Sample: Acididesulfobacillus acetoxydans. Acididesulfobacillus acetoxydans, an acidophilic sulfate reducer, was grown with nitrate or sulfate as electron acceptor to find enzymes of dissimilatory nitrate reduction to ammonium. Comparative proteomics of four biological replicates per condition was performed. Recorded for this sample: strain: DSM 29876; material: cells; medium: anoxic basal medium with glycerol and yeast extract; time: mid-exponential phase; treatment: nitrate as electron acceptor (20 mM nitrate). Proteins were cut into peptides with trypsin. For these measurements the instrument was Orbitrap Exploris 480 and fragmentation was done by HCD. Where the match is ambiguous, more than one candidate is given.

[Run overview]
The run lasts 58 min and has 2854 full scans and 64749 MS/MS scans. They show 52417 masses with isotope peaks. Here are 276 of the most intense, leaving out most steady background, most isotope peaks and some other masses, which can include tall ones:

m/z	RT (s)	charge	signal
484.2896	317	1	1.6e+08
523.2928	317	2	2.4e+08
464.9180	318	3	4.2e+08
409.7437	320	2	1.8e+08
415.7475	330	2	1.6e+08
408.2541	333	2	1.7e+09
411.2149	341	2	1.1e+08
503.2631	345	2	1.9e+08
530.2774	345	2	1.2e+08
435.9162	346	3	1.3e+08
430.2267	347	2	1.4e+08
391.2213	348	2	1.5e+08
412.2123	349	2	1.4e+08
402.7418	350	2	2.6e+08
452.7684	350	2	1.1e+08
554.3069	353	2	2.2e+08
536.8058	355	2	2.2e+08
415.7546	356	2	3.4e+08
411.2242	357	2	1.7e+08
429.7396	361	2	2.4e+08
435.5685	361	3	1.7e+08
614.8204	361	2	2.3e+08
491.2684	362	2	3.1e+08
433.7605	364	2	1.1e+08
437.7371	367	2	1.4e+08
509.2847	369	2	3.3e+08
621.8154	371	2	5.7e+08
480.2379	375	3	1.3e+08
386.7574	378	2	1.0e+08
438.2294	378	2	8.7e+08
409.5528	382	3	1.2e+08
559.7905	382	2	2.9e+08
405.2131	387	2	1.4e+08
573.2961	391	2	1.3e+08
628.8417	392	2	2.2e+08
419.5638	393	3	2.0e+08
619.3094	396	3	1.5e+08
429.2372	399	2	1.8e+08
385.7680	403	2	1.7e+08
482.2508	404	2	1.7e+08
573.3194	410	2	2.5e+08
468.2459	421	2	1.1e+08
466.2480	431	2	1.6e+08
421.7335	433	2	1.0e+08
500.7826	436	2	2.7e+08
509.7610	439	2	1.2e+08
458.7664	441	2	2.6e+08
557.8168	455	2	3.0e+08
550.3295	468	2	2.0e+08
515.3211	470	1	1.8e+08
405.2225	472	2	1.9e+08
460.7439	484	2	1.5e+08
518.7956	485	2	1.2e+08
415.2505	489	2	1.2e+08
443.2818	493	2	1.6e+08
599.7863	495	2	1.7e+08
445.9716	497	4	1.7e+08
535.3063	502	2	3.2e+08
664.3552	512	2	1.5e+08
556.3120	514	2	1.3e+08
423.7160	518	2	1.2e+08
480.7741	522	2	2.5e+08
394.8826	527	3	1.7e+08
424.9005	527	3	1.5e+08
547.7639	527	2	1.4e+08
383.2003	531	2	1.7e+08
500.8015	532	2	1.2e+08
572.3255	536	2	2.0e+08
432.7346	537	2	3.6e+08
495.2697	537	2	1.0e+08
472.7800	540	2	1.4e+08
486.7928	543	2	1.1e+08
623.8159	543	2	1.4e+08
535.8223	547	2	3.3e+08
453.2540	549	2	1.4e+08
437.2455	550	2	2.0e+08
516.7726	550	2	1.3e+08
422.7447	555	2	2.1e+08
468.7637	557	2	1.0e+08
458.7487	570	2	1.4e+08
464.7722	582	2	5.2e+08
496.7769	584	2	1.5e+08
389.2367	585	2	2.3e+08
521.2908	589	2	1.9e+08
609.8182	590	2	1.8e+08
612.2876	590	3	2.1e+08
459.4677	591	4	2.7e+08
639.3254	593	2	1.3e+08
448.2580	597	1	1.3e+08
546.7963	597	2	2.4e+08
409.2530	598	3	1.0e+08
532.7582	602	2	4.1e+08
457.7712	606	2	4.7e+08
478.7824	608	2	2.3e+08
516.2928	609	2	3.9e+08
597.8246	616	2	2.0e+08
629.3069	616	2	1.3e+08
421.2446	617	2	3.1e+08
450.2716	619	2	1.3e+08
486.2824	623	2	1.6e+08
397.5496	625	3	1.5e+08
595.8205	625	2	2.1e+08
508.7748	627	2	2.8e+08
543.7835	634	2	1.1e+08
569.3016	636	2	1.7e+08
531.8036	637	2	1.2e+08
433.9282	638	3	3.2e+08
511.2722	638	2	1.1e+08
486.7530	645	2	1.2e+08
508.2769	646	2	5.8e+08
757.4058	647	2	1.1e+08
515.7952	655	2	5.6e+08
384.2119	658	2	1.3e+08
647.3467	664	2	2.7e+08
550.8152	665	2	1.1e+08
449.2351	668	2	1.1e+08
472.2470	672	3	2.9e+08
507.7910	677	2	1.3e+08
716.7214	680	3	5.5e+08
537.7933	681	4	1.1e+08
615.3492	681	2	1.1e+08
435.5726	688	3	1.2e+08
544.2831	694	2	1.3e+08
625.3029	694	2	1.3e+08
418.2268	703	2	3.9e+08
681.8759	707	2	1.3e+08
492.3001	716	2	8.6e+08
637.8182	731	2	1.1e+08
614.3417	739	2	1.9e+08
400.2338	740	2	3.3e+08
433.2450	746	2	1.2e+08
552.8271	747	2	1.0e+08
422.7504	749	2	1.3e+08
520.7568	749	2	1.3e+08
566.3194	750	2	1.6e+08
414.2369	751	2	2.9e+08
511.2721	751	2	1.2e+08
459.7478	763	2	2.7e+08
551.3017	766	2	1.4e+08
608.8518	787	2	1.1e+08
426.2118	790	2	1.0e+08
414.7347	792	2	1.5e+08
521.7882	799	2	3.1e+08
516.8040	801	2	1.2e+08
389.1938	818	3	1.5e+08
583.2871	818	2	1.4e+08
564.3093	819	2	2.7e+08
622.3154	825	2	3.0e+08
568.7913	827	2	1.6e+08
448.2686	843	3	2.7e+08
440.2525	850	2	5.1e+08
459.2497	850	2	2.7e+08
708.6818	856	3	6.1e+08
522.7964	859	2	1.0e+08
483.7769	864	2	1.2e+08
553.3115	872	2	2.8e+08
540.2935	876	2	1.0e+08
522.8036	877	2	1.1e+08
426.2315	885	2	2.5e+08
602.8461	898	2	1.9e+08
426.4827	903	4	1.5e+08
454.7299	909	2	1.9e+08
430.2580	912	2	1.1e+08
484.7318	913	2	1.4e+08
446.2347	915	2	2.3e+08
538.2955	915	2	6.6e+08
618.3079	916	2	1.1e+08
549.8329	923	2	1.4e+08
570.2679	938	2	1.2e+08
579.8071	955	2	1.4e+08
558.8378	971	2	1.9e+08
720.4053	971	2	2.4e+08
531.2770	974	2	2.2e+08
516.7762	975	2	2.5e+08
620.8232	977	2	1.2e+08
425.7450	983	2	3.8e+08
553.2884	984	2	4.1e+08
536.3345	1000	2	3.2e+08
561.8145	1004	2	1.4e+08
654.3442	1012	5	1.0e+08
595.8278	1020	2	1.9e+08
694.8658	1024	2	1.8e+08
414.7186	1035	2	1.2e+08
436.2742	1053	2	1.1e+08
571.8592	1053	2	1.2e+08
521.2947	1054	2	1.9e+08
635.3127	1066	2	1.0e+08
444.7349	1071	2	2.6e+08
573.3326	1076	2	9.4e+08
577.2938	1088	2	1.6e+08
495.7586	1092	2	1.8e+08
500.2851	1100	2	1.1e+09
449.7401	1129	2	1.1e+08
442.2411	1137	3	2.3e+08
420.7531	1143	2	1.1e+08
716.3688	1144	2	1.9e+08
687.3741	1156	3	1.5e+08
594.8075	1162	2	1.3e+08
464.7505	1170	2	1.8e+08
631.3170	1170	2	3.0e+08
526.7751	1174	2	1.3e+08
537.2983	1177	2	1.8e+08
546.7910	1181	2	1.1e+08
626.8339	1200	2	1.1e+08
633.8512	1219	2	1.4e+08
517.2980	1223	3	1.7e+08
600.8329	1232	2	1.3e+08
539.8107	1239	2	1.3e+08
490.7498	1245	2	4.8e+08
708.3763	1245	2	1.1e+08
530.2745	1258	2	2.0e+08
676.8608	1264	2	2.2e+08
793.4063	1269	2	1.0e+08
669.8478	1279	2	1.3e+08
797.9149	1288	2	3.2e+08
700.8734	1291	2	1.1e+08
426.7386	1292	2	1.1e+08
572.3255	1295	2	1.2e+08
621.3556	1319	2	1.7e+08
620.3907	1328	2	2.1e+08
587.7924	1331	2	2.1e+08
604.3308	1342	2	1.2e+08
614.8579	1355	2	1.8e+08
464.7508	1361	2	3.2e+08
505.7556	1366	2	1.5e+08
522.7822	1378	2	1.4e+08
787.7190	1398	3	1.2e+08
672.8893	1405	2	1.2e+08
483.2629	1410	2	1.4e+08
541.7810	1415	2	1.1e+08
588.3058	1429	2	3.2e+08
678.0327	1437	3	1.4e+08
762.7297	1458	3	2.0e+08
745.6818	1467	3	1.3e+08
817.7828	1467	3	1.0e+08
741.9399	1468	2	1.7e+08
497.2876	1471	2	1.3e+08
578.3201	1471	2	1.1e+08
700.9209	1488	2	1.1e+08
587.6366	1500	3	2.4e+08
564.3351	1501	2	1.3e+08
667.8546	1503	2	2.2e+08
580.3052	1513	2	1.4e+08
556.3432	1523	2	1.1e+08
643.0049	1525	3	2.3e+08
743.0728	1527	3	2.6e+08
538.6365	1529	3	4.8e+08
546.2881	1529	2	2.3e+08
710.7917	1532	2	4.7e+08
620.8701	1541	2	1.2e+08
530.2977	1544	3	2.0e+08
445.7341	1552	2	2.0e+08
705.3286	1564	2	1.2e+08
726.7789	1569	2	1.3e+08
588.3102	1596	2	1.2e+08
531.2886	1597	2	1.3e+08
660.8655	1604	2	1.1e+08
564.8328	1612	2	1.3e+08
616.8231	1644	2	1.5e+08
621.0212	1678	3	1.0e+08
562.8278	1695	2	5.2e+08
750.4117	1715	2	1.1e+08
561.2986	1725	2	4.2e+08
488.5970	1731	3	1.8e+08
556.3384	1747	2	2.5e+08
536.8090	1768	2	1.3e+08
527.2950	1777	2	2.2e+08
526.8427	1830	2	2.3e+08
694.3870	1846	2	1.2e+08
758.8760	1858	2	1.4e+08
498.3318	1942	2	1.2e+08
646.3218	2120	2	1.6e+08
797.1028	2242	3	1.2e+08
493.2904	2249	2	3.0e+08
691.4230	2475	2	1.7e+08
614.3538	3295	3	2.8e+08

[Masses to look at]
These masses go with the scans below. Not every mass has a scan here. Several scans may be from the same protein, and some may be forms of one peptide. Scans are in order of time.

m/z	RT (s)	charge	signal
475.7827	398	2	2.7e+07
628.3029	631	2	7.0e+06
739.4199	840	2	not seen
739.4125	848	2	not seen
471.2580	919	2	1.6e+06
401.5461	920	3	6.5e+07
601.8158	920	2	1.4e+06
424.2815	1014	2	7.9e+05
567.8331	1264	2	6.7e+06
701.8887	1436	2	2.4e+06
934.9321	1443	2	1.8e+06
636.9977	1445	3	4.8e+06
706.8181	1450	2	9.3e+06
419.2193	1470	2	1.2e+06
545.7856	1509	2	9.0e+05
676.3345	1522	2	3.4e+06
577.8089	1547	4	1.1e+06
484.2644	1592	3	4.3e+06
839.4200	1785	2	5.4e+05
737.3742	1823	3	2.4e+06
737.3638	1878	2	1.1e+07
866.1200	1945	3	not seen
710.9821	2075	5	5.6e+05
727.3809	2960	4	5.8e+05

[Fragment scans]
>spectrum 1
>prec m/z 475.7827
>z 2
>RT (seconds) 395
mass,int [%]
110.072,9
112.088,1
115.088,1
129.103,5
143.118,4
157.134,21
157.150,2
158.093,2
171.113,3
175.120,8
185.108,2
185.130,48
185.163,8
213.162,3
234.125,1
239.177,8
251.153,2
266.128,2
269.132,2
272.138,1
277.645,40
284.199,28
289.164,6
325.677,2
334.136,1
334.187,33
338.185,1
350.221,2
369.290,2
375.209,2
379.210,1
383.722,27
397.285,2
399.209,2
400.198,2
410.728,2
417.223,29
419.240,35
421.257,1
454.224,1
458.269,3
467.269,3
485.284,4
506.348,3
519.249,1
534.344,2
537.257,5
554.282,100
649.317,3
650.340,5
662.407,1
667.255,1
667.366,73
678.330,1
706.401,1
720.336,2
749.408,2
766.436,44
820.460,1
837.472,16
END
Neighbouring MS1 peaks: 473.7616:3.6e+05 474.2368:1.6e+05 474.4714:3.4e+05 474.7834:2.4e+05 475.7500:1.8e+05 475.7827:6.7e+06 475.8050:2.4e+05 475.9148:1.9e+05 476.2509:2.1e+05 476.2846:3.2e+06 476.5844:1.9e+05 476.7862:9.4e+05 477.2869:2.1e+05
Putative IDs:
* LAVIHQNR [near certain]
Peak annotations:
- H immonium, 110.072
- R-NH3 immonium, 112.088
- AV-CO internal, 143.118
- a2, 157.134
- y1-NH3, 158.093
- AV internal, 171.113
- y1, 175.120
- b2, 185.130
- VI internal, 213.162
- IH internal, 251.153
- HQ internal, 266.128
- y4-NH3++, 269.132
- y2-NH3, 272.138
- y4++, 277.645
- b3, 284.199
- y2, 289.164
- y5-NH3++, 325.677
- y5++, 334.187
- VIH internal, 350.221
- a4, 369.290
- y6-NH3++, 375.209
- IHQ internal, 379.210
- y6++, 383.722
- b4, 397.285
- y3-H2O, 399.209
- y3-NH3, 400.198
- y7-NH3++, 410.728
- y3, 417.223
- y7++, 419.240
- AVIH internal, 421.257
- precursor-NH3++, 467.269
- a5, 506.348
- b5, 534.344
- y4-NH3, 537.257
- y4, 554.282
- y5-NH3, 650.340
- b6, 662.407
- y5, 667.366
- y6-NH3, 749.408
- y6, 766.436
- y7, 837.472

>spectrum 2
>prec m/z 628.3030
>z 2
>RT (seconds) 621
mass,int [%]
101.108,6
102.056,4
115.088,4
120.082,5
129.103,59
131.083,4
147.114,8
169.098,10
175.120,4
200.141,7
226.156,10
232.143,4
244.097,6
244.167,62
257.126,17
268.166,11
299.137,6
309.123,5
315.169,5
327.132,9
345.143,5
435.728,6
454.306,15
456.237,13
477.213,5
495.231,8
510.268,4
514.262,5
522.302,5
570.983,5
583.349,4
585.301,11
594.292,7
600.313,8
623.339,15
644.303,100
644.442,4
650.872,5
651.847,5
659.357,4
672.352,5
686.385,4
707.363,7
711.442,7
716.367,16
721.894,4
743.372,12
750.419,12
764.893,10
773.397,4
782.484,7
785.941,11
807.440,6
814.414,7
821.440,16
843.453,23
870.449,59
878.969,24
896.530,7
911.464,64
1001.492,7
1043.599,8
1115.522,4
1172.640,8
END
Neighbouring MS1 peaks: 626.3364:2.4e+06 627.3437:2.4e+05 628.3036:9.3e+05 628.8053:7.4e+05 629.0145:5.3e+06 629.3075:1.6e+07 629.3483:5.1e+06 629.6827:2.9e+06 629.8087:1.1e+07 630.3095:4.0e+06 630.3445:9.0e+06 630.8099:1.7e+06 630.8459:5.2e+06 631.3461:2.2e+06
Putative IDs:
* EGGTPAVPGEEGR [near certain]
Peak annotations:
- a1, 102.056
- y1, 175.120
- y2, 232.143
- b3, 244.097
- PAV internal, 268.166
- b4-H2O, 327.132
- b4, 345.143
- y9++, 456.237
- b7-H2O, 594.292
- y6, 644.303
- y7, 743.372
- y8, 814.414
- y9, 911.464
Probable co-eluting peptide: KADAGAAKEFNAKEPLPK [z=3] - y1 147.114, b2 200.141, y2 244.167, b3 315.169, y4 454.306, b6 514.262, y5 583.349, b7 585.301, y6 711.442, y7 782.484, y8 896.530, y9 1043.599, y10 1172.640

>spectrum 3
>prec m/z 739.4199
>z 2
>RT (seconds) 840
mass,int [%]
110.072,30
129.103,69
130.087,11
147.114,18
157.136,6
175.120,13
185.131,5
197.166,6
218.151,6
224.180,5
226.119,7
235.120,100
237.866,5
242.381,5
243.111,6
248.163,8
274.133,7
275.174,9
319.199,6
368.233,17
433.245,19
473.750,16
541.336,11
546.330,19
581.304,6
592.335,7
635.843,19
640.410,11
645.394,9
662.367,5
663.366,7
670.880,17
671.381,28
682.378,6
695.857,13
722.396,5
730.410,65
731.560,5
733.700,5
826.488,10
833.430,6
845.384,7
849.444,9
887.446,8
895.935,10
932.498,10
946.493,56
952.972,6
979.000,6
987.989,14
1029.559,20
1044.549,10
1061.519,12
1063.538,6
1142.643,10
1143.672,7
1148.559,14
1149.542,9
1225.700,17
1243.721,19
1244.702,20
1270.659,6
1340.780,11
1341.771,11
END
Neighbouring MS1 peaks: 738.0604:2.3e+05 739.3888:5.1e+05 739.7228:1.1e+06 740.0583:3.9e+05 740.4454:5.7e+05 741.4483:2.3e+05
Putative IDs:
* HPTIGNNVVIGTGAK [very likely]
Peak annotations:
- H immonium, 110.072
- y1-H2O, 129.103
- y1-NH3, 130.087
- y1, 147.114
- y2, 218.151
- b2, 235.120
- y3, 275.174
- y5, 433.245
- y6, 546.330
- y7, 645.394
- y14-NH3++, 662.367
- y14++, 670.880
- precursor-H2O++, 730.410
- b8, 833.430
- b9, 932.498
- y11, 1029.559
- y12, 1142.643
- y13-H2O, 1225.700
- y13, 1243.721
- y14, 1340.780
Probable co-eluting peptide: KLALDVADNKSDPGEATTAATK [z=3] - y2 248.163, y3 319.199, b5 541.336, y6 592.335, b6 640.410, y7 663.366, y10 946.493, y11 1061.519

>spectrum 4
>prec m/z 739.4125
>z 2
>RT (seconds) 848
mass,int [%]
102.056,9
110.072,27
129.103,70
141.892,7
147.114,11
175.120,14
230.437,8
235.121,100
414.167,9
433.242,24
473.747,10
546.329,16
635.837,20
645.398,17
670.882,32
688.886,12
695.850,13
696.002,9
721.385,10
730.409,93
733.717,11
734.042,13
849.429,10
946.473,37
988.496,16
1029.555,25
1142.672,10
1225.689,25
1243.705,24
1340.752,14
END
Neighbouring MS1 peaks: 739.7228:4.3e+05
Same precursor as scan 3 and at about the same time. Recurring here: that scan's b2, y1, y5, y6, y7, y13, y14 and y14++.
Putative IDs:
* HPTIGNNVVIGTGAK [near certain]
Peak annotations:
- H immonium, 110.072
- y1-H2O, 129.103
- y1, 147.114
- b2, 235.121
- y5, 433.242
- y6, 546.329
- y7, 645.398
- y14++, 670.882
- precursor-H2O++, 730.409
- y12, 1142.672
- y13-H2O, 1225.689
- y13, 1243.705
- y14, 1340.752

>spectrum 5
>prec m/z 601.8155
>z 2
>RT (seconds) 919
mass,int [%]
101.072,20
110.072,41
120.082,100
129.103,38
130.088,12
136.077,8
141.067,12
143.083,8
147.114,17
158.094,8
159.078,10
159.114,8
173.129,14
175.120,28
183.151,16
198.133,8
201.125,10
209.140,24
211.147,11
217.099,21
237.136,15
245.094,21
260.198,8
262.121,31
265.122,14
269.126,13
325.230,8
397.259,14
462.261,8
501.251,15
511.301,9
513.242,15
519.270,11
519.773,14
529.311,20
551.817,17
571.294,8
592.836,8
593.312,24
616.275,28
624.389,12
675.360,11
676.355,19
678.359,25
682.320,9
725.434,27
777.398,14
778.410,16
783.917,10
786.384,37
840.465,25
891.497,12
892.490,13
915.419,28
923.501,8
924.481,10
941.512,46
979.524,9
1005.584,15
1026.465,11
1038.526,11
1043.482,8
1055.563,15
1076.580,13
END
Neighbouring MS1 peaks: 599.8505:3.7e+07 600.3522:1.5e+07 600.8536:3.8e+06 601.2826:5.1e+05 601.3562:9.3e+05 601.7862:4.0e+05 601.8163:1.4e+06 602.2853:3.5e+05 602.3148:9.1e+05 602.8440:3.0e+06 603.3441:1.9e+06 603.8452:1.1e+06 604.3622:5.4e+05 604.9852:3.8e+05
Putative IDs:
* FNTDTLNHIK [near certain]
Peak annotations:
- H immonium, 110.072
- F immonium, 120.082
- y1-H2O, 129.103
- y1-NH3, 130.088
- y1, 147.114
- b2-NH3, 245.094
- y2, 260.198
- b2, 262.121
- y3, 397.259
- y4, 511.301
- y9-H2O++, 519.270
- y9-NH3++, 519.773
- y5, 624.389
- y6, 725.434
- y7, 840.465
- y8-H2O, 923.501
- y8-NH3, 924.481
- y8, 941.512
- y9-NH3, 1038.526
- y9, 1055.563
Probable co-eluting peptide: GTQEGIDYYR [z=2] - b2 159.078, y1 175.120, y3 501.251, y4 616.275, y6 786.384, y8 1043.482

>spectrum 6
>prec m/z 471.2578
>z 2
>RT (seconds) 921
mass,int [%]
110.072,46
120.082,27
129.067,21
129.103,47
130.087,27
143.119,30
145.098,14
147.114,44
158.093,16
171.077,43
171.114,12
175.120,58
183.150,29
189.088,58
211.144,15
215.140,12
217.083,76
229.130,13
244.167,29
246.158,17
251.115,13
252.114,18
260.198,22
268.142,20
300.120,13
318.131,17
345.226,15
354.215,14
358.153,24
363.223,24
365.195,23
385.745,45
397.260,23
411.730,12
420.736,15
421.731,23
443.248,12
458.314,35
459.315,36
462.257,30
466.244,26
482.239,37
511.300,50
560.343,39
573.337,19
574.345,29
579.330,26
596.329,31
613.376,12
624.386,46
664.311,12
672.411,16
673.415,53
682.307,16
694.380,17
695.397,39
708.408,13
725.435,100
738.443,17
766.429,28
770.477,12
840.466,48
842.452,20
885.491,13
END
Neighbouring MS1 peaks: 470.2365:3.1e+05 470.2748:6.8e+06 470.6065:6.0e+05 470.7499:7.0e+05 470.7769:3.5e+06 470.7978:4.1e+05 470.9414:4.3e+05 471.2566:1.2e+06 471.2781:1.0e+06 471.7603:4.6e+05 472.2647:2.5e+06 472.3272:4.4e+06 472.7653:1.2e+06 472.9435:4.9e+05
Relative to scan 5, the neutral mass is about 261.12 Da lighter. The two peak together, so the shorter may have broken off the longer in the ion source. Recurring here: that scan's y1, y2, y3, y4, y5, y6 and y7.
Putative IDs:
* TDTLNHIK [near certain]
Peak annotations:
- H immonium, 110.072
- y1-H2O, 129.103
- y1-NH3, 130.087
- y1, 147.114
- a2, 189.088
- b2, 217.083
- y2, 260.198
- b3-H2O, 300.120
- b3, 318.131
- y6-H2O++, 354.215
- y6++, 363.223
- LNH internal, 365.195
- y3, 397.260
- y7-H2O++, 411.730
- y7++, 420.736
- precursor-H2O++, 462.257
- TLNH internal, 466.244
- y4, 511.300
- y5, 624.386
- b6-H2O, 664.311
- y6-NH3, 708.408
- y6, 725.435
- y7, 840.466

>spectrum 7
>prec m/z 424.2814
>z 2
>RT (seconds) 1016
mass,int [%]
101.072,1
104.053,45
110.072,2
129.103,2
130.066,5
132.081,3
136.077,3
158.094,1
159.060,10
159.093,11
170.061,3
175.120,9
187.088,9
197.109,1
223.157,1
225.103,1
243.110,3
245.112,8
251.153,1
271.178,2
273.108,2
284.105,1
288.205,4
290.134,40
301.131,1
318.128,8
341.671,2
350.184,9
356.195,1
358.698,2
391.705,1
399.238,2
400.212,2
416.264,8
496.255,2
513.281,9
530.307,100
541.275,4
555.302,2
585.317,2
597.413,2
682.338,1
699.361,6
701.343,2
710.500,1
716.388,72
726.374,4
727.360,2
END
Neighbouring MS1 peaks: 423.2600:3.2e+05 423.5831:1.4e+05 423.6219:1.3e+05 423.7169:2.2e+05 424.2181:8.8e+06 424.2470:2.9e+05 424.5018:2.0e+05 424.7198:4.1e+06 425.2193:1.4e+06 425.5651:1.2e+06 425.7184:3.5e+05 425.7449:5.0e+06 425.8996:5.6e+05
Putative IDs:
* HLVLLPR [very likely]
Peak annotations:
- H immonium, 110.072
- y1-NH3, 158.094
- y1, 175.120
- a2, 223.157
- b2, 251.153
- y5, 597.413
- y6, 710.500

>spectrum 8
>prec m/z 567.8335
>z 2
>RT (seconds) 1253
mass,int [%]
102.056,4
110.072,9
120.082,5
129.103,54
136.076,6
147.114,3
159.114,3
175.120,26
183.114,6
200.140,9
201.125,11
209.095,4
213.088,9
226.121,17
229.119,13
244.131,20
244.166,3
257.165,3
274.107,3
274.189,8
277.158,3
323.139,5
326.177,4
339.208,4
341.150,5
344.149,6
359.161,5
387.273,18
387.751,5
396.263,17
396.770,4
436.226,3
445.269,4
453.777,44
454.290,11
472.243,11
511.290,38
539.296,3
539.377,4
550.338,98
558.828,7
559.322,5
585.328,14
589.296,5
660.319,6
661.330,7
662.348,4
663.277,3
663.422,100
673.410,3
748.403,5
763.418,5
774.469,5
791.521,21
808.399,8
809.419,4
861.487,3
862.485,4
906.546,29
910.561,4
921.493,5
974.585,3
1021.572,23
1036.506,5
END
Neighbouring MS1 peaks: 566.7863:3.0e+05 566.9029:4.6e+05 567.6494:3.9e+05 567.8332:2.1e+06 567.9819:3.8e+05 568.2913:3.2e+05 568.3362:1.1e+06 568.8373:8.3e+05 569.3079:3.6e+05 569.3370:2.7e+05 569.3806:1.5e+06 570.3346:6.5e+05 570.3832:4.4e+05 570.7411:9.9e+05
Putative IDs:
* LDDKLYLVR [near certain]
Peak annotations:
- Y immonium, 136.076
- y1, 175.120
- a2, 201.125
- b2, 229.119
- DK internal, 244.131
- y2-NH3, 257.165
- y2, 274.189
- LY internal, 277.158
- b3, 344.149
- DDK internal, 359.161
- y3, 387.273
- y6-NH3++, 387.751
- y6++, 396.263
- y7++, 453.777
- b4, 472.243
- y8++, 511.290
- y4, 550.338
- precursor-H2O++, 558.828
- precursor-NH3++, 559.322
- b5, 585.328
- y5, 663.422
- y6, 791.521
- y7, 906.546
- y8, 1021.572

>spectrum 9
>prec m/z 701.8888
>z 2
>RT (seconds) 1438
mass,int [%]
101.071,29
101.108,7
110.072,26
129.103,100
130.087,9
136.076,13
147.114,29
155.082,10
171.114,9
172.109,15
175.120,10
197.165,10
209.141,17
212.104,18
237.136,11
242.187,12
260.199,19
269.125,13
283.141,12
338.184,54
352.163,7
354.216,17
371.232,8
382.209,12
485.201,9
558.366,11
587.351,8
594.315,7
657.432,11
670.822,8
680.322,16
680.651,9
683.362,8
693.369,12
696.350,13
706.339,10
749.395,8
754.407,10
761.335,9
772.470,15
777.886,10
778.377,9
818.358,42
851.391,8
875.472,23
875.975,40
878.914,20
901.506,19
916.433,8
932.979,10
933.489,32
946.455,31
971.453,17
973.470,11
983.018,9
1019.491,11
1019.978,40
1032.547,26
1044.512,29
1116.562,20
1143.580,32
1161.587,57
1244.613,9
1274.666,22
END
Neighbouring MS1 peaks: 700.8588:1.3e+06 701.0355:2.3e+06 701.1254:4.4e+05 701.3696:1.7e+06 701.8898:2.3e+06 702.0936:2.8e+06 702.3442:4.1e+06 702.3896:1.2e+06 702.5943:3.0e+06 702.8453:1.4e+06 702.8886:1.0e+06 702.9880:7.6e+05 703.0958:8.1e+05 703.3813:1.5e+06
Putative IDs:
* KIEMEDVAGAVIK [near certain]
Peak annotations:
- a1, 101.108
- y1-H2O, 129.103
- y1-NH3, 130.087
- y1, 147.114
- b2, 242.187
- y2, 260.199
- b3, 371.232
- y6, 558.366
- y7, 657.432
- precursor-NH3++, 693.369
- y8, 772.470
- y9, 901.506
- b9, 973.470
- y10, 1032.547
- b10, 1044.512
- b11, 1143.580
- y11, 1161.587
- y12, 1274.666
Probable co-eluting peptide: GGPGLGSIQPGQSDYFQAVKGGGHGDYR [z=4] - y1 175.120, b3 212.104, b4 269.125, y2 338.184, b5 382.209, y7 761.335, y8 818.358, y9 946.455, y11 1116.562

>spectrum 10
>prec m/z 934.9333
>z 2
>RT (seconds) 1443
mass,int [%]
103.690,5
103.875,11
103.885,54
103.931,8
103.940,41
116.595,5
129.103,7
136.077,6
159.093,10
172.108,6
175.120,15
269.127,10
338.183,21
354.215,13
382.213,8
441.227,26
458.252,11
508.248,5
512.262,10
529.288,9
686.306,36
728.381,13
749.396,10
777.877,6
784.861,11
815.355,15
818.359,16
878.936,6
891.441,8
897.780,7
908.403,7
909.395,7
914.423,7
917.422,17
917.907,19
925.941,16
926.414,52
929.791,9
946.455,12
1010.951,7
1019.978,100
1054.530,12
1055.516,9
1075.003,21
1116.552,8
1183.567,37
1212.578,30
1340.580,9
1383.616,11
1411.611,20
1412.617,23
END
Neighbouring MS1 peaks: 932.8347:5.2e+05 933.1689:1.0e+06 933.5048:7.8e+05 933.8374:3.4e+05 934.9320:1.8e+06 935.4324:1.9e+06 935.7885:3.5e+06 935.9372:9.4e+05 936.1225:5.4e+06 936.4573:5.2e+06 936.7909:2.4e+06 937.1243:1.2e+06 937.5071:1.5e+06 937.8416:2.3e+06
Putative IDs:
* WNRNDEYYAQAPWR [near certain]
Peak annotations:
- Y immonium, 136.077
- W immonium, 159.093
- y1, 175.120
- y3-NH3, 441.227
- y3, 458.252
- y4-NH3, 512.262
- y4, 529.288
- b5, 686.306
- y6, 728.381
- y12++, 784.861
- b6, 815.355
- y7, 891.441
- precursor-H2O++, 925.941
- precursor-NH3++, 926.414
- y8, 1054.530
- y9, 1183.567
- b10, 1340.580
- a11, 1383.616
- b11, 1411.611
- y11, 1412.617
Probable co-eluting peptide: GGPGLGSIQPGQSDYFQAVKGGGHGDYR [z=3] - b4 269.127, y2 338.183, b5 382.213, y8 818.359, y9 946.455

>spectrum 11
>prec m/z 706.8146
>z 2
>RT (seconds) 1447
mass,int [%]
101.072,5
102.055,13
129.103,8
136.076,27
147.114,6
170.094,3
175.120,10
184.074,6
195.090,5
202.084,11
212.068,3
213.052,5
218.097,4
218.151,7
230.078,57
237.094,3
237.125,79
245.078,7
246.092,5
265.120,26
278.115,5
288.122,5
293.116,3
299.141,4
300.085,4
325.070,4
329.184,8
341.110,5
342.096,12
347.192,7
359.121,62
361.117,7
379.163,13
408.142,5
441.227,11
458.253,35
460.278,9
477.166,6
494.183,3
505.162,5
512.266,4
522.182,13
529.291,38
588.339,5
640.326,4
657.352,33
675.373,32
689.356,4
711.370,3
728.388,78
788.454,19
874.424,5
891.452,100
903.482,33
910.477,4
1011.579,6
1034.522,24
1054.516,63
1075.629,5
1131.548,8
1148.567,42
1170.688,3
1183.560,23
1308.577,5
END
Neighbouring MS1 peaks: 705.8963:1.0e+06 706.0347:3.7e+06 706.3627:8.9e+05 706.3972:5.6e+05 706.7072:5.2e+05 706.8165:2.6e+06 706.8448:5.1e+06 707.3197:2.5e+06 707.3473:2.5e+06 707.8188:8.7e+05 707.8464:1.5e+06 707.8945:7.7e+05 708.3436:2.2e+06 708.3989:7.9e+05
Relative to scan 10, the neutral mass is about 456.24 Da lighter. The peaks in common include scan 10's y1, y3, y4, y6, y7, y8 and y9. Shifted by that mass: that scan's b6 to 359.121 (b3 here).
Putative IDs:
* NDEYYAQAPWR [very likely]
Peak annotations:
- Q immonium, 101.072
- E immonium, 102.055
- Y immonium, 136.076
- y1, 175.120
- a2, 202.084
- b2-H2O, 212.068
- b2-NH3, 213.052
- b2, 230.078
- DE internal, 245.078
- EY internal, 293.116
- b3-H2O, 341.110
- b3-NH3, 342.096
- b3, 359.121
- DEY internal, 408.142
- y3-NH3, 441.227
- y3, 458.253
- b4-NH3, 505.162
- y4-NH3, 512.266
- b4, 522.182
- y4, 529.291
- y5-NH3, 640.326
- y5, 657.352
- y6, 728.388
- y7-NH3, 874.424
- y7, 891.452
- y8, 1054.516
- y9, 1183.560
Probable co-eluting peptide: TYNMDISQIEAK [z=2] - y1 147.114, y2 218.151, b2 265.120, y3 347.192, b3 379.163, y4 460.278, y5 588.339, y6 675.373, y7 788.454, y8 903.482, y9 1034.522, y10 1148.567

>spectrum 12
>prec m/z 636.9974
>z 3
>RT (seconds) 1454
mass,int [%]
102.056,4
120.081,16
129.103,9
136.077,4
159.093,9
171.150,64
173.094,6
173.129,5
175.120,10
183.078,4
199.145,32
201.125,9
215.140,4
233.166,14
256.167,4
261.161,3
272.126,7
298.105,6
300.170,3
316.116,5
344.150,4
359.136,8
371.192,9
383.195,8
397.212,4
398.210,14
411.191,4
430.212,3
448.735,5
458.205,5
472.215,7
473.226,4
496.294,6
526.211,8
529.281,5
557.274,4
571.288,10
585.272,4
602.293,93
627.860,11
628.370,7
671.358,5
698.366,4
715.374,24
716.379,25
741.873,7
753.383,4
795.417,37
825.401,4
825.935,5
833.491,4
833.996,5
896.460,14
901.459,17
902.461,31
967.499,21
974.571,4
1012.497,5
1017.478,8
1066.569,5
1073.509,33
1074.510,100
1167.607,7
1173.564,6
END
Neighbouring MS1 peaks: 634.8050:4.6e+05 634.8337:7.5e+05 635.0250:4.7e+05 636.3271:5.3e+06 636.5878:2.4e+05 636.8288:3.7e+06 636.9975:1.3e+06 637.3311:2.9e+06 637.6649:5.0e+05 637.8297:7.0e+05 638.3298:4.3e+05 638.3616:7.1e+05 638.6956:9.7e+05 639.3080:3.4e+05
Putative IDs:
* EADIDVVTVATPSDLHAR [near certain]
Peak annotations:
- a1, 102.056
- a2, 173.094
- y1, 175.120
- b2-H2O, 183.078
- b3-H2O, 298.105
- b3, 316.116
- DID internal, 344.150
- y7++, 398.210
- b4-H2O, 411.191
- y8++, 448.735
- b5-H2O, 526.211
- y6, 698.366
- y7, 795.417
- b8-H2O, 825.401
- y8, 896.460
- y9, 967.499
- y10, 1066.569
- y11, 1167.607
Probable co-eluting peptide: VVGDWLPSNER [z=2] - b2 199.145, b3 256.167, b4 371.192, b5 557.274, y5 602.293, y6 715.374, y7 901.459, y9 1073.509

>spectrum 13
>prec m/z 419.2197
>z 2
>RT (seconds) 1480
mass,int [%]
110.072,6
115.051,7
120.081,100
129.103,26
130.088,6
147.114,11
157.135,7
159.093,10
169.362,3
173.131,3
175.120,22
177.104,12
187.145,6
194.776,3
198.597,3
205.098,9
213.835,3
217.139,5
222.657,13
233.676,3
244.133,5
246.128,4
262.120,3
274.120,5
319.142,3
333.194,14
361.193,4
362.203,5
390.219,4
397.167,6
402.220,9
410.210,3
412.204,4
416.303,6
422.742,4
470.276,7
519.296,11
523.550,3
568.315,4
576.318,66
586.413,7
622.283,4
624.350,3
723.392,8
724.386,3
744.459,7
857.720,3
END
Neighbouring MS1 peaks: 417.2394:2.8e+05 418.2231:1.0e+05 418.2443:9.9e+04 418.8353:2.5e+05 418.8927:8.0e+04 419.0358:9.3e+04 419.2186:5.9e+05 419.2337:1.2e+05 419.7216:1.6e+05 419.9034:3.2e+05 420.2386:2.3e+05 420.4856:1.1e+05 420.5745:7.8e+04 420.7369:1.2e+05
Putative IDs:
* GGFGVSWK [near certain]
Peak annotations:
- b2, 115.051
- F immonium, 120.081
- y1-H2O, 129.103
- y1-NH3, 130.088
- y1, 147.114
- W immonium, 159.093
- GF-CO internal, 177.104
- GF internal, 205.098
- b3, 262.120
- SW internal, 274.120
- b4, 319.142
- y2, 333.194
- y3-H2O, 402.220
- precursor-H2O++, 410.210
- y4, 519.296
- y5, 576.318
- y6, 723.392

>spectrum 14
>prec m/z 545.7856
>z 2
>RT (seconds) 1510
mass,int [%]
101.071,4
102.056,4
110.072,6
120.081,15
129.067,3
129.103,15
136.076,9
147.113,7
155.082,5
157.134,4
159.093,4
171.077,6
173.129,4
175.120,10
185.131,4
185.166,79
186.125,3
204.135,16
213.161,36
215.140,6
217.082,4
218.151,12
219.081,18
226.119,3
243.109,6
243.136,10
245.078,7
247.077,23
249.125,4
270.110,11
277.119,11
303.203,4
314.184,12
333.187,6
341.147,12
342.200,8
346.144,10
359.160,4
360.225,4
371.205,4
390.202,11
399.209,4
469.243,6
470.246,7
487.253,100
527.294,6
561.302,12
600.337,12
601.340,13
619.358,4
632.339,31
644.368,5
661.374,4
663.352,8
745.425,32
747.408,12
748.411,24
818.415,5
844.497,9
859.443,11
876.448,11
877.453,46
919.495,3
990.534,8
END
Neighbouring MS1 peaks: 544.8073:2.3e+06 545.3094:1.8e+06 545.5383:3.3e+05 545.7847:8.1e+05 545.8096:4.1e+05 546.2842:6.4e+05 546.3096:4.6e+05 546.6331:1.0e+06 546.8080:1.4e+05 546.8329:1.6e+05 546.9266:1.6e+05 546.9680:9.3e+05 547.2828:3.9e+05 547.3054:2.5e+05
Putative IDs:
* DMVIALDSAR [near certain]
Peak annotations:
- y1, 175.120
- a2, 219.081
- b2, 247.077
- y3, 333.187
- b3, 346.144
- y5, 561.302
- y6, 632.339
- y7, 745.425
- y8, 844.497
Probable co-eluting peptide: VLEFIPGDAK [z=2] - y1 147.113, b2 213.161, y2 218.151, y4 390.202, y5 487.253, y6 600.337, y7 747.408, y8 876.448

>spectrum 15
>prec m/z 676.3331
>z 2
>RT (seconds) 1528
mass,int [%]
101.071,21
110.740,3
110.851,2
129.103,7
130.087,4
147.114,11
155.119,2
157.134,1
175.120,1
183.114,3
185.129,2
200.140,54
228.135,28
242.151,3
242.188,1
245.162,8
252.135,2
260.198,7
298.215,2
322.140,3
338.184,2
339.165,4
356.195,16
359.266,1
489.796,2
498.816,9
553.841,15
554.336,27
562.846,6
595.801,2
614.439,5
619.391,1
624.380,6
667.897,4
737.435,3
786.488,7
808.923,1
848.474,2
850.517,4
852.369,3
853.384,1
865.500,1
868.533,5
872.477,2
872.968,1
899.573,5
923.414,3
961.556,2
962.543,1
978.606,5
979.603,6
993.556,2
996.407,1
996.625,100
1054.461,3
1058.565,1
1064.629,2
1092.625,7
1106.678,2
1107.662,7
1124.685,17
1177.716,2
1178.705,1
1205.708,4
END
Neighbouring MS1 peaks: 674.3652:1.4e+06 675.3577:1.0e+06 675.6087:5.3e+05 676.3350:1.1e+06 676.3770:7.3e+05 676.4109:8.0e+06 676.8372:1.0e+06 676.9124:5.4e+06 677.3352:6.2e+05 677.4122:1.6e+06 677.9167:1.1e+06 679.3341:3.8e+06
Putative IDs:
* LAIMAGGEEADFK [very likely]
Peak annotations:
- y1-H2O, 129.103
- y1-NH3, 130.087
- y1, 147.114
- a2, 157.134
- b2, 185.129
- b3, 298.215
- y8, 852.369
- y9, 923.414
- y10, 1054.461
Probable co-eluting peptide: NIQPLGDRVVIK [z=2] - b2 228.135, y2 260.198, b3 356.195, y3 359.266, y5 614.439, y7 786.488, y8 899.573, b9 993.556, y9 996.625, b10 1092.625, y10 1124.685, b11 1205.708

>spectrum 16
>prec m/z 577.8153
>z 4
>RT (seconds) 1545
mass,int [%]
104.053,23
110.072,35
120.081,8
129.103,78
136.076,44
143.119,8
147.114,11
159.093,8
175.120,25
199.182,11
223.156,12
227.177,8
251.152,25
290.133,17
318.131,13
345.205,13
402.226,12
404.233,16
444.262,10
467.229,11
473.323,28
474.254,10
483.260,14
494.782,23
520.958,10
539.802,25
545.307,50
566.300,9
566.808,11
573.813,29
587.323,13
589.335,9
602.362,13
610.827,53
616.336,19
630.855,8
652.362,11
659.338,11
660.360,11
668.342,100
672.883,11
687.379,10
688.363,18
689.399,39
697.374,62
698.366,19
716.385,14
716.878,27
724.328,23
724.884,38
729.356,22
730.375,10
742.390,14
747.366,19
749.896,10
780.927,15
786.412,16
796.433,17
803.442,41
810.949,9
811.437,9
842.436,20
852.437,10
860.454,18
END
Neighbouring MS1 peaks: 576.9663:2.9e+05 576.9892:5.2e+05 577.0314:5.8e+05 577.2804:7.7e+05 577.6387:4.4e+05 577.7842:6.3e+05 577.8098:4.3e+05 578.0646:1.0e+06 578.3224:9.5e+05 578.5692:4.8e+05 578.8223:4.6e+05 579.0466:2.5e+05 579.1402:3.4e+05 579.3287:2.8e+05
Putative IDs:
* EAKPGTYLIDMTTSTPSLARR [very likely]
Peak annotations:
- M immonium, 104.053
- Y immonium, 136.076
- y1, 175.120
- y8++, 444.262
- b5, 483.260
- y9++, 494.782
- y10++, 545.307
- b6-H2O, 566.300
- y11++, 610.827
- y12-H2O++, 659.338
- y12++, 668.342
- y13++, 724.884
- b7-H2O, 729.356
- b7, 747.366
- b8-H2O, 842.436
- b8, 860.454
Probable co-eluting peptide: HLTDEGAKLIVTDINSEAVKR [z=4] - b2 251.152, b4 467.229, y4 473.323, y5 602.362, y6 689.399, b7 724.328, y7 803.442

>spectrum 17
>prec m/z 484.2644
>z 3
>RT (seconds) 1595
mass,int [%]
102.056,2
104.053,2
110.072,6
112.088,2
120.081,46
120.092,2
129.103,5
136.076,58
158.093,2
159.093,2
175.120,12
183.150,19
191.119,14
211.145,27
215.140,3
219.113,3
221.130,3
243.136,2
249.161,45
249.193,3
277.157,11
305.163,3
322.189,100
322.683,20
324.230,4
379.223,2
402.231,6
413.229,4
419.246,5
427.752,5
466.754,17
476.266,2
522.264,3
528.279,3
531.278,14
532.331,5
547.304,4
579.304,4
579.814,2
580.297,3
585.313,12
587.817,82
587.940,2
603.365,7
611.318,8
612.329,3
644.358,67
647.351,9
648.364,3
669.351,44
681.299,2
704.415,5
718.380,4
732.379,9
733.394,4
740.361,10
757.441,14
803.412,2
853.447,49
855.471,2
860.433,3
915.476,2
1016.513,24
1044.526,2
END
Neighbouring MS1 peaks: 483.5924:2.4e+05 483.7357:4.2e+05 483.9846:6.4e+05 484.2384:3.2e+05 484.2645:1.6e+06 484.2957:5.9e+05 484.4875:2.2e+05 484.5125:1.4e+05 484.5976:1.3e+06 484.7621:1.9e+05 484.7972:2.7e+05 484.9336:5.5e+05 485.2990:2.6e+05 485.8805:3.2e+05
Putative IDs:
* LYLEERPLDFR [near certain]
Peak annotations:
- E immonium, 102.056
- R-NH3 immonium, 112.088
- F immonium, 120.081
- Y immonium, 136.076
- y1-NH3, 158.093
- y1, 175.120
- LE-CO internal, 215.140
- y3++, 219.113
- LE internal, 243.136
- a2, 249.161
- b2, 277.157
- y2-NH3, 305.163
- y2, 322.189
- y6++, 402.231
- y7++, 466.754
- LEER internal, 528.279
- y8++, 531.278
- y9-NH3++, 579.304
- y9++, 587.817
- y5, 647.351
- y10++, 669.351
- y7-NH3, 915.476
- y8-NH3, 1044.526
Probable co-eluting peptide: LPLPAGIMR [z=2] - b2 211.145, b3 324.230, y3 419.246, y4 476.266, y5 547.304, y6 644.358, y7 757.441

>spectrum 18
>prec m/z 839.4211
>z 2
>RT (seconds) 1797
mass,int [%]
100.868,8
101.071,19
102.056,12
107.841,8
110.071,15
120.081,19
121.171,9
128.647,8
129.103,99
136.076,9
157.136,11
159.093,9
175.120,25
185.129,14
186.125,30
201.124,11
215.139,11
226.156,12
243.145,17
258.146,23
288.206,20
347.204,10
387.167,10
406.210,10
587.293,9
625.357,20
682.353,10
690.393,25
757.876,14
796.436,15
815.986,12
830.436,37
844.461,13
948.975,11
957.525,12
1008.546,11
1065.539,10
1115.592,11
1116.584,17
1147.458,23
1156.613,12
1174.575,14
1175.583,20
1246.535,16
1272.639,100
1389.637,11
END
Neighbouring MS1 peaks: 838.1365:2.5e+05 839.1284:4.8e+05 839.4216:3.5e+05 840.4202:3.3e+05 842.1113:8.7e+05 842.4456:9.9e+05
Putative IDs:
* YGGKPYTDYLTMLR [very likely]
Peak annotations:
- Y immonium, 136.076
- y1, 175.120
- GGK internal, 243.145
- y2, 288.206
- b4, 406.210
- y6, 796.436
- y9, 1175.583
- y10, 1272.639

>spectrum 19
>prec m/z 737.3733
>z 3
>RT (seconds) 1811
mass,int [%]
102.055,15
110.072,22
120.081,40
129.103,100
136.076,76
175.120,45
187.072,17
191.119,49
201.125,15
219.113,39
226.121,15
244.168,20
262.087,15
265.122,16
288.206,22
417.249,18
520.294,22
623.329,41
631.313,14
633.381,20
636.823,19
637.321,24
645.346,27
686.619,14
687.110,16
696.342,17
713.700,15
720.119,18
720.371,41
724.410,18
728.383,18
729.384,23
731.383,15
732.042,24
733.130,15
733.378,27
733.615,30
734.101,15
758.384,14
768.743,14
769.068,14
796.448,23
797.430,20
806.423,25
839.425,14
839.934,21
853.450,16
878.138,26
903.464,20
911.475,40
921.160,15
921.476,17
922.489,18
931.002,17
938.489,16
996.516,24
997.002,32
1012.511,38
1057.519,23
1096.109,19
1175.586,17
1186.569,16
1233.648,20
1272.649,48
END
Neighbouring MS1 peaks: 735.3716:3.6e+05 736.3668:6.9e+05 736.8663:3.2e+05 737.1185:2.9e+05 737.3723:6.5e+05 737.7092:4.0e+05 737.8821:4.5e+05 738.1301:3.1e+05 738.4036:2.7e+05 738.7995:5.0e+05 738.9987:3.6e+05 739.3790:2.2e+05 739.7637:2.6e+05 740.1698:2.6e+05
Compared with scan 18, the neutral mass is about 532.27 Da heavier. Shared peaks include scan 18's y1, y2, y6, y9 and y10. Shifted by that mass: that scan's b4 to 938.489 (b9 here).
Putative IDs:
* AFADKYGGKPYTDYLTMLR [near certain]
Peak annotations:
- F immonium, 120.081
- Y immonium, 136.076
- y1, 175.120
- AD internal, 187.072
- a2, 191.119
- b2, 219.113
- YT internal, 265.122
- y2, 288.206
- y4, 520.294
- y5, 633.381
- y10++, 636.823
- y10++ isotope, 637.321
- b6, 696.342
- y18+++, 713.700
- y12-H2O++, 720.371
- y12++, 729.384
- precursor-H2O+++, 731.383
- y6, 796.448
- y14++, 839.425
- y15++, 903.464
- y7, 911.475
- b9, 938.489
- y17++, 996.516
- y8, 1012.511
- y9, 1175.586
- y10, 1272.649

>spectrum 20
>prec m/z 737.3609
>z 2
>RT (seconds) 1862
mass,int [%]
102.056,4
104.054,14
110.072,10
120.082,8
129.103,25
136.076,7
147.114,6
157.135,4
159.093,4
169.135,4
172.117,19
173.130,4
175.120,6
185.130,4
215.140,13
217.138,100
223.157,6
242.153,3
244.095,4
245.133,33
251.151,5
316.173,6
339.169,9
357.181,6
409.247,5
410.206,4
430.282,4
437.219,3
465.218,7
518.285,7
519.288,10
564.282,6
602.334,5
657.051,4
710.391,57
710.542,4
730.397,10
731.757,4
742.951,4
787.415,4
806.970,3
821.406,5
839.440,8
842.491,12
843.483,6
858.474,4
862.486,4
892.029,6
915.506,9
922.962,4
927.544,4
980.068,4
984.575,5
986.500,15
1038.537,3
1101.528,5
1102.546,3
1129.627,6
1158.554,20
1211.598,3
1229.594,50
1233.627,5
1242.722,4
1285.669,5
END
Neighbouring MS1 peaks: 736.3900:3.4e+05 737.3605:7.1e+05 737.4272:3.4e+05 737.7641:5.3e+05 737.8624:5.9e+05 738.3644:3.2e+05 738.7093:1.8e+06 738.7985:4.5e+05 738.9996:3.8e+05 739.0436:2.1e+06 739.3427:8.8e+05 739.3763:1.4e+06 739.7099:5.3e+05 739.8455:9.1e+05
Putative IDs:
* MIAGDFEPGFYVK [near certain]
Peak annotations:
- E immonium, 102.056
- M immonium, 104.054
- F immonium, 120.082
- y1-H2O, 129.103
- Y immonium, 136.076
- y1, 147.114
- IA-CO internal, 157.135
- IA internal, 185.130
- a2, 217.138
- IAG internal, 242.153
- AGD internal, 244.095
- b2, 245.133
- b3, 316.173
- y3, 409.247
- PGFY internal, 465.218
- PGFYV internal, 564.282
- y6, 710.391
- y7, 839.440
- y8, 986.500
- y9, 1101.528
- y10, 1158.554
- y11, 1229.594
Probable co-eluting peptide: ELNAVAEKLITLGKQGDLAAR [z=3] - y1 175.120, b3 357.181, y4 430.282, y6 602.334, y9 915.506, y12 1242.722

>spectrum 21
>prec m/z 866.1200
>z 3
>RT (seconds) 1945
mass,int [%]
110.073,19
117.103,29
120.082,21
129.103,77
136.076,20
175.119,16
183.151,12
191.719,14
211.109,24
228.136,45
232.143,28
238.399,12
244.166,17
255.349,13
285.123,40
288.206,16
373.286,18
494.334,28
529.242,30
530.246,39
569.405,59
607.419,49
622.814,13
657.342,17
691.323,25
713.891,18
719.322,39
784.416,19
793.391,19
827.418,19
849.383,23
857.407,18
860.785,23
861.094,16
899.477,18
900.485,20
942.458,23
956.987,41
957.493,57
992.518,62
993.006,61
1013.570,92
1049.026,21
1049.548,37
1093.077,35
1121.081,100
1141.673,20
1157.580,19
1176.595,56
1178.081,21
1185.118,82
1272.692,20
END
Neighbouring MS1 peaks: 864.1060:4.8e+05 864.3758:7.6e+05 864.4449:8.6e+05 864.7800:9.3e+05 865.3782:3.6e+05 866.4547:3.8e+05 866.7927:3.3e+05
Putative IDs:
* VQQGSIADELEIRPGDEILSVDGR [very likely]
Peak annotations:
- y1, 175.119
- b2-NH3, 211.109
- b2, 228.136
- y2, 232.143
- y12++, 657.342
- y13++, 713.891
- y16++, 899.477
- y17++, 956.987
- y17++ isotope, 957.493
- y18++, 992.518
- y19++, 1049.026
- y21++, 1121.081
- y11, 1157.580
- y22-NH3++, 1176.595
- y22++, 1185.118

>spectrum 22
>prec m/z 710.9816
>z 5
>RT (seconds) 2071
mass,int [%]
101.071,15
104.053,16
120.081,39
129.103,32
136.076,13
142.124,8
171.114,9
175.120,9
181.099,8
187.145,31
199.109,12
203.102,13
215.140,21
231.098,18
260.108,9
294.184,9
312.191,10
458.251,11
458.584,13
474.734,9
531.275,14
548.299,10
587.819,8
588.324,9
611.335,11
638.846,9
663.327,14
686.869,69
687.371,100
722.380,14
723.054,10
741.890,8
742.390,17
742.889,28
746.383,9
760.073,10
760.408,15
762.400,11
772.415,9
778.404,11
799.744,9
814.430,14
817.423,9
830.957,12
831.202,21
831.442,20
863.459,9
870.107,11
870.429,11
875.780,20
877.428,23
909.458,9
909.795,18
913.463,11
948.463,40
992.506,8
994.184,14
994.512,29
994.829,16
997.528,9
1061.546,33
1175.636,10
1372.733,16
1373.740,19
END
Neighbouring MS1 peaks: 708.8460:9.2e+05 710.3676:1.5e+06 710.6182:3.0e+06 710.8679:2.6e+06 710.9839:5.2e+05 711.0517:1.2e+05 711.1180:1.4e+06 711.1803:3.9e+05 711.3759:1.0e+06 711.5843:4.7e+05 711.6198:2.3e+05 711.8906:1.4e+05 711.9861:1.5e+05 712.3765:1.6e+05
Putative IDs: unidentified
Seems to contain ions of: LTNNGLDKGFFMQPTILADVDNKMR [z=4] - y1 175.120, b2 215.140, y4 548.299, y5 663.327, y8 948.463, y9 1061.546, y12 1372.733

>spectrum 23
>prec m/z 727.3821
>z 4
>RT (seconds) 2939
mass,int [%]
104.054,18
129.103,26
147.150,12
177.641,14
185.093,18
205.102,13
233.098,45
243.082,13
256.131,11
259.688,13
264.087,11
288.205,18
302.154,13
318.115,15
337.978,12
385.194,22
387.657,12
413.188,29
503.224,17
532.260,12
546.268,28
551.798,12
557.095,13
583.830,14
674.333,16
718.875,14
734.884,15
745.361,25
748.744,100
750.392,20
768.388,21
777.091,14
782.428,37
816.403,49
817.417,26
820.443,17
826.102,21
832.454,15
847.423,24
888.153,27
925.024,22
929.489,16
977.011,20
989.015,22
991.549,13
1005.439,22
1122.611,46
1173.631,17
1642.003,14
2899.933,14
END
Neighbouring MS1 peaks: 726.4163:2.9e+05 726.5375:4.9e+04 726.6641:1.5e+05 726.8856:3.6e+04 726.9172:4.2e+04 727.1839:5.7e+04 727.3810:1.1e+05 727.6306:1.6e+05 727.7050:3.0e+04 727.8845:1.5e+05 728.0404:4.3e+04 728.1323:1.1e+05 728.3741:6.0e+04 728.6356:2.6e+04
Putative IDs:
* EMGLMTPGLELAKSLYDKLAAQGANER [very likely]
Peak annotations:
- M immonium, 104.054
- a2, 233.098
- b2-H2O, 243.082
- TPG internal, 256.131
- MGL internal, 302.154
- b3, 318.115
- b4-H2O, 413.188
- y5, 546.268
- y6, 674.333
- y7, 745.361
- y21+++, 748.744
- y22+++, 782.428
- y8, 816.403
- y23+++, 826.102
- y15++, 832.454
- y9, 929.489
- y21++, 1122.611

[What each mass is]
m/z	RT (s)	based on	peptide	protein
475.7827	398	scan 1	LAVIHQNR	Myo-inositol 2-dehydrogenase (A0A8S0XAA5)
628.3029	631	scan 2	EGGTPAVPGEEGR	Myo-inositol 2-dehydrogenase (A0A8S0XAA5)
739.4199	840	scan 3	HPTIGNNVVIGTGAK	Serine acetyltransferase (A0A8S0WW66)
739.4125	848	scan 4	HPTIGNNVVIGTGAK	Serine acetyltransferase (A0A8S0WW66)
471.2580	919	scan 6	TDTLNHIK	Ferredoxin-like protein (A0A8S0WPF0)
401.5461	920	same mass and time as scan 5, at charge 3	FNTDTLNHIK	Ferredoxin-like protein (A0A8S0WPF0)
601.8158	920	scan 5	FNTDTLNHIK	Ferredoxin-like protein (A0A8S0WPF0)
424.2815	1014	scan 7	HLVLLPR	Serine acetyltransferase (A0A8S0WW66)
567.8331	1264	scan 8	LDDKLYLVR	Ferredoxin-like protein (A0A8S0WPF0)
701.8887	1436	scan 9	KIEMEDVAGAVIK	Myo-inositol 2-dehydrogenase (A0A8S0XAA5)
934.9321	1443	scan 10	WNRNDEYYAQAPWR	Myo-inositol 2-dehydrogenase (A0A8S0XAA5)
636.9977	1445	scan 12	EADIDVVTVATPSDLHAR	Myo-inositol 2-dehydrogenase (A0A8S0XAA5)
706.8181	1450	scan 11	NDEYYAQAPWR	Myo-inositol 2-dehydrogenase (A0A8S0XAA5)
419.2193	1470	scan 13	GGFGVSWK	Ferredoxin-like protein (A0A8S0WPF0)
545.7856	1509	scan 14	DMVIALDSAR	2-hydroxy-3-oxopropionate reductase (A0A8S0Y2A9)
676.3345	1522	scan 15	LAIMAGGEEADFK	2-hydroxy-3-oxopropionate reductase (A0A8S0Y2A9)
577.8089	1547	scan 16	EAKPGTYLIDMTTSTPSLARR	2-hydroxy-3-oxopropionate reductase (A0A8S0Y2A9)
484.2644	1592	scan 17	LYLEERPLDFR	2-hydroxy-3-oxopropionate reductase (A0A8S0Y2A9)
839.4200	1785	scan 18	YGGKPYTDYLTMLR	Myo-inositol 2-dehydrogenase (A0A8S0XAA5)
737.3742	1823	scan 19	AFADKYGGKPYTDYLTMLR	Myo-inositol 2-dehydrogenase (A0A8S0XAA5)
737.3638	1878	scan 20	MIAGDFEPGFYVK	2-hydroxy-3-oxopropionate reductase (A0A8S0Y2A9)
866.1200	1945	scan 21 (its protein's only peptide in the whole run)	VQQGSIADELEIRPGDEILSVDGR	Aldolase-type TIM barrel (A0A8S0W8S0) (rests on one peptide)
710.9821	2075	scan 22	not assigned	-
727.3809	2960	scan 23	EMGLMTPGLELAKSLYDKLAAQGANER	2-hydroxy-3-oxopropionate reductase (A0A8S0Y2A9)

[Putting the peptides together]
- Scans 1, 2, 9, 10, 11, 12, 18 and 19: 8 peptides of Myo-inositol 2-dehydrogenase (DEACI_0262, A0A8S0XAA5). These scans cover residues 49-85, 124-131, 160-173, 214-226 and 313-325 of its 354 residues.
- Scans 3, 4 and 7: 2 peptides of Serine acetyltransferase (DEACI_0720, A0A8S0WW66). These scans cover residues 48-54 and 117-131 of its 250 residues.
- Scans 5, 6, 8 and 13: 4 peptides of Ferredoxin-like protein (DEACI_2544, A0A8S0WPF0). These scans cover residues 3-21 and 83-90 of its 92 residues.
- Scans 14, 15, 16, 17, 20 and 23: 6 peptides of 2-hydroxy-3-oxopropionate reductase (DEACI_1128, A0A8S0Y2A9). These scans cover residues 90-110, 139-151, 229-241, 246-282 and 290-300 of its 303 residues.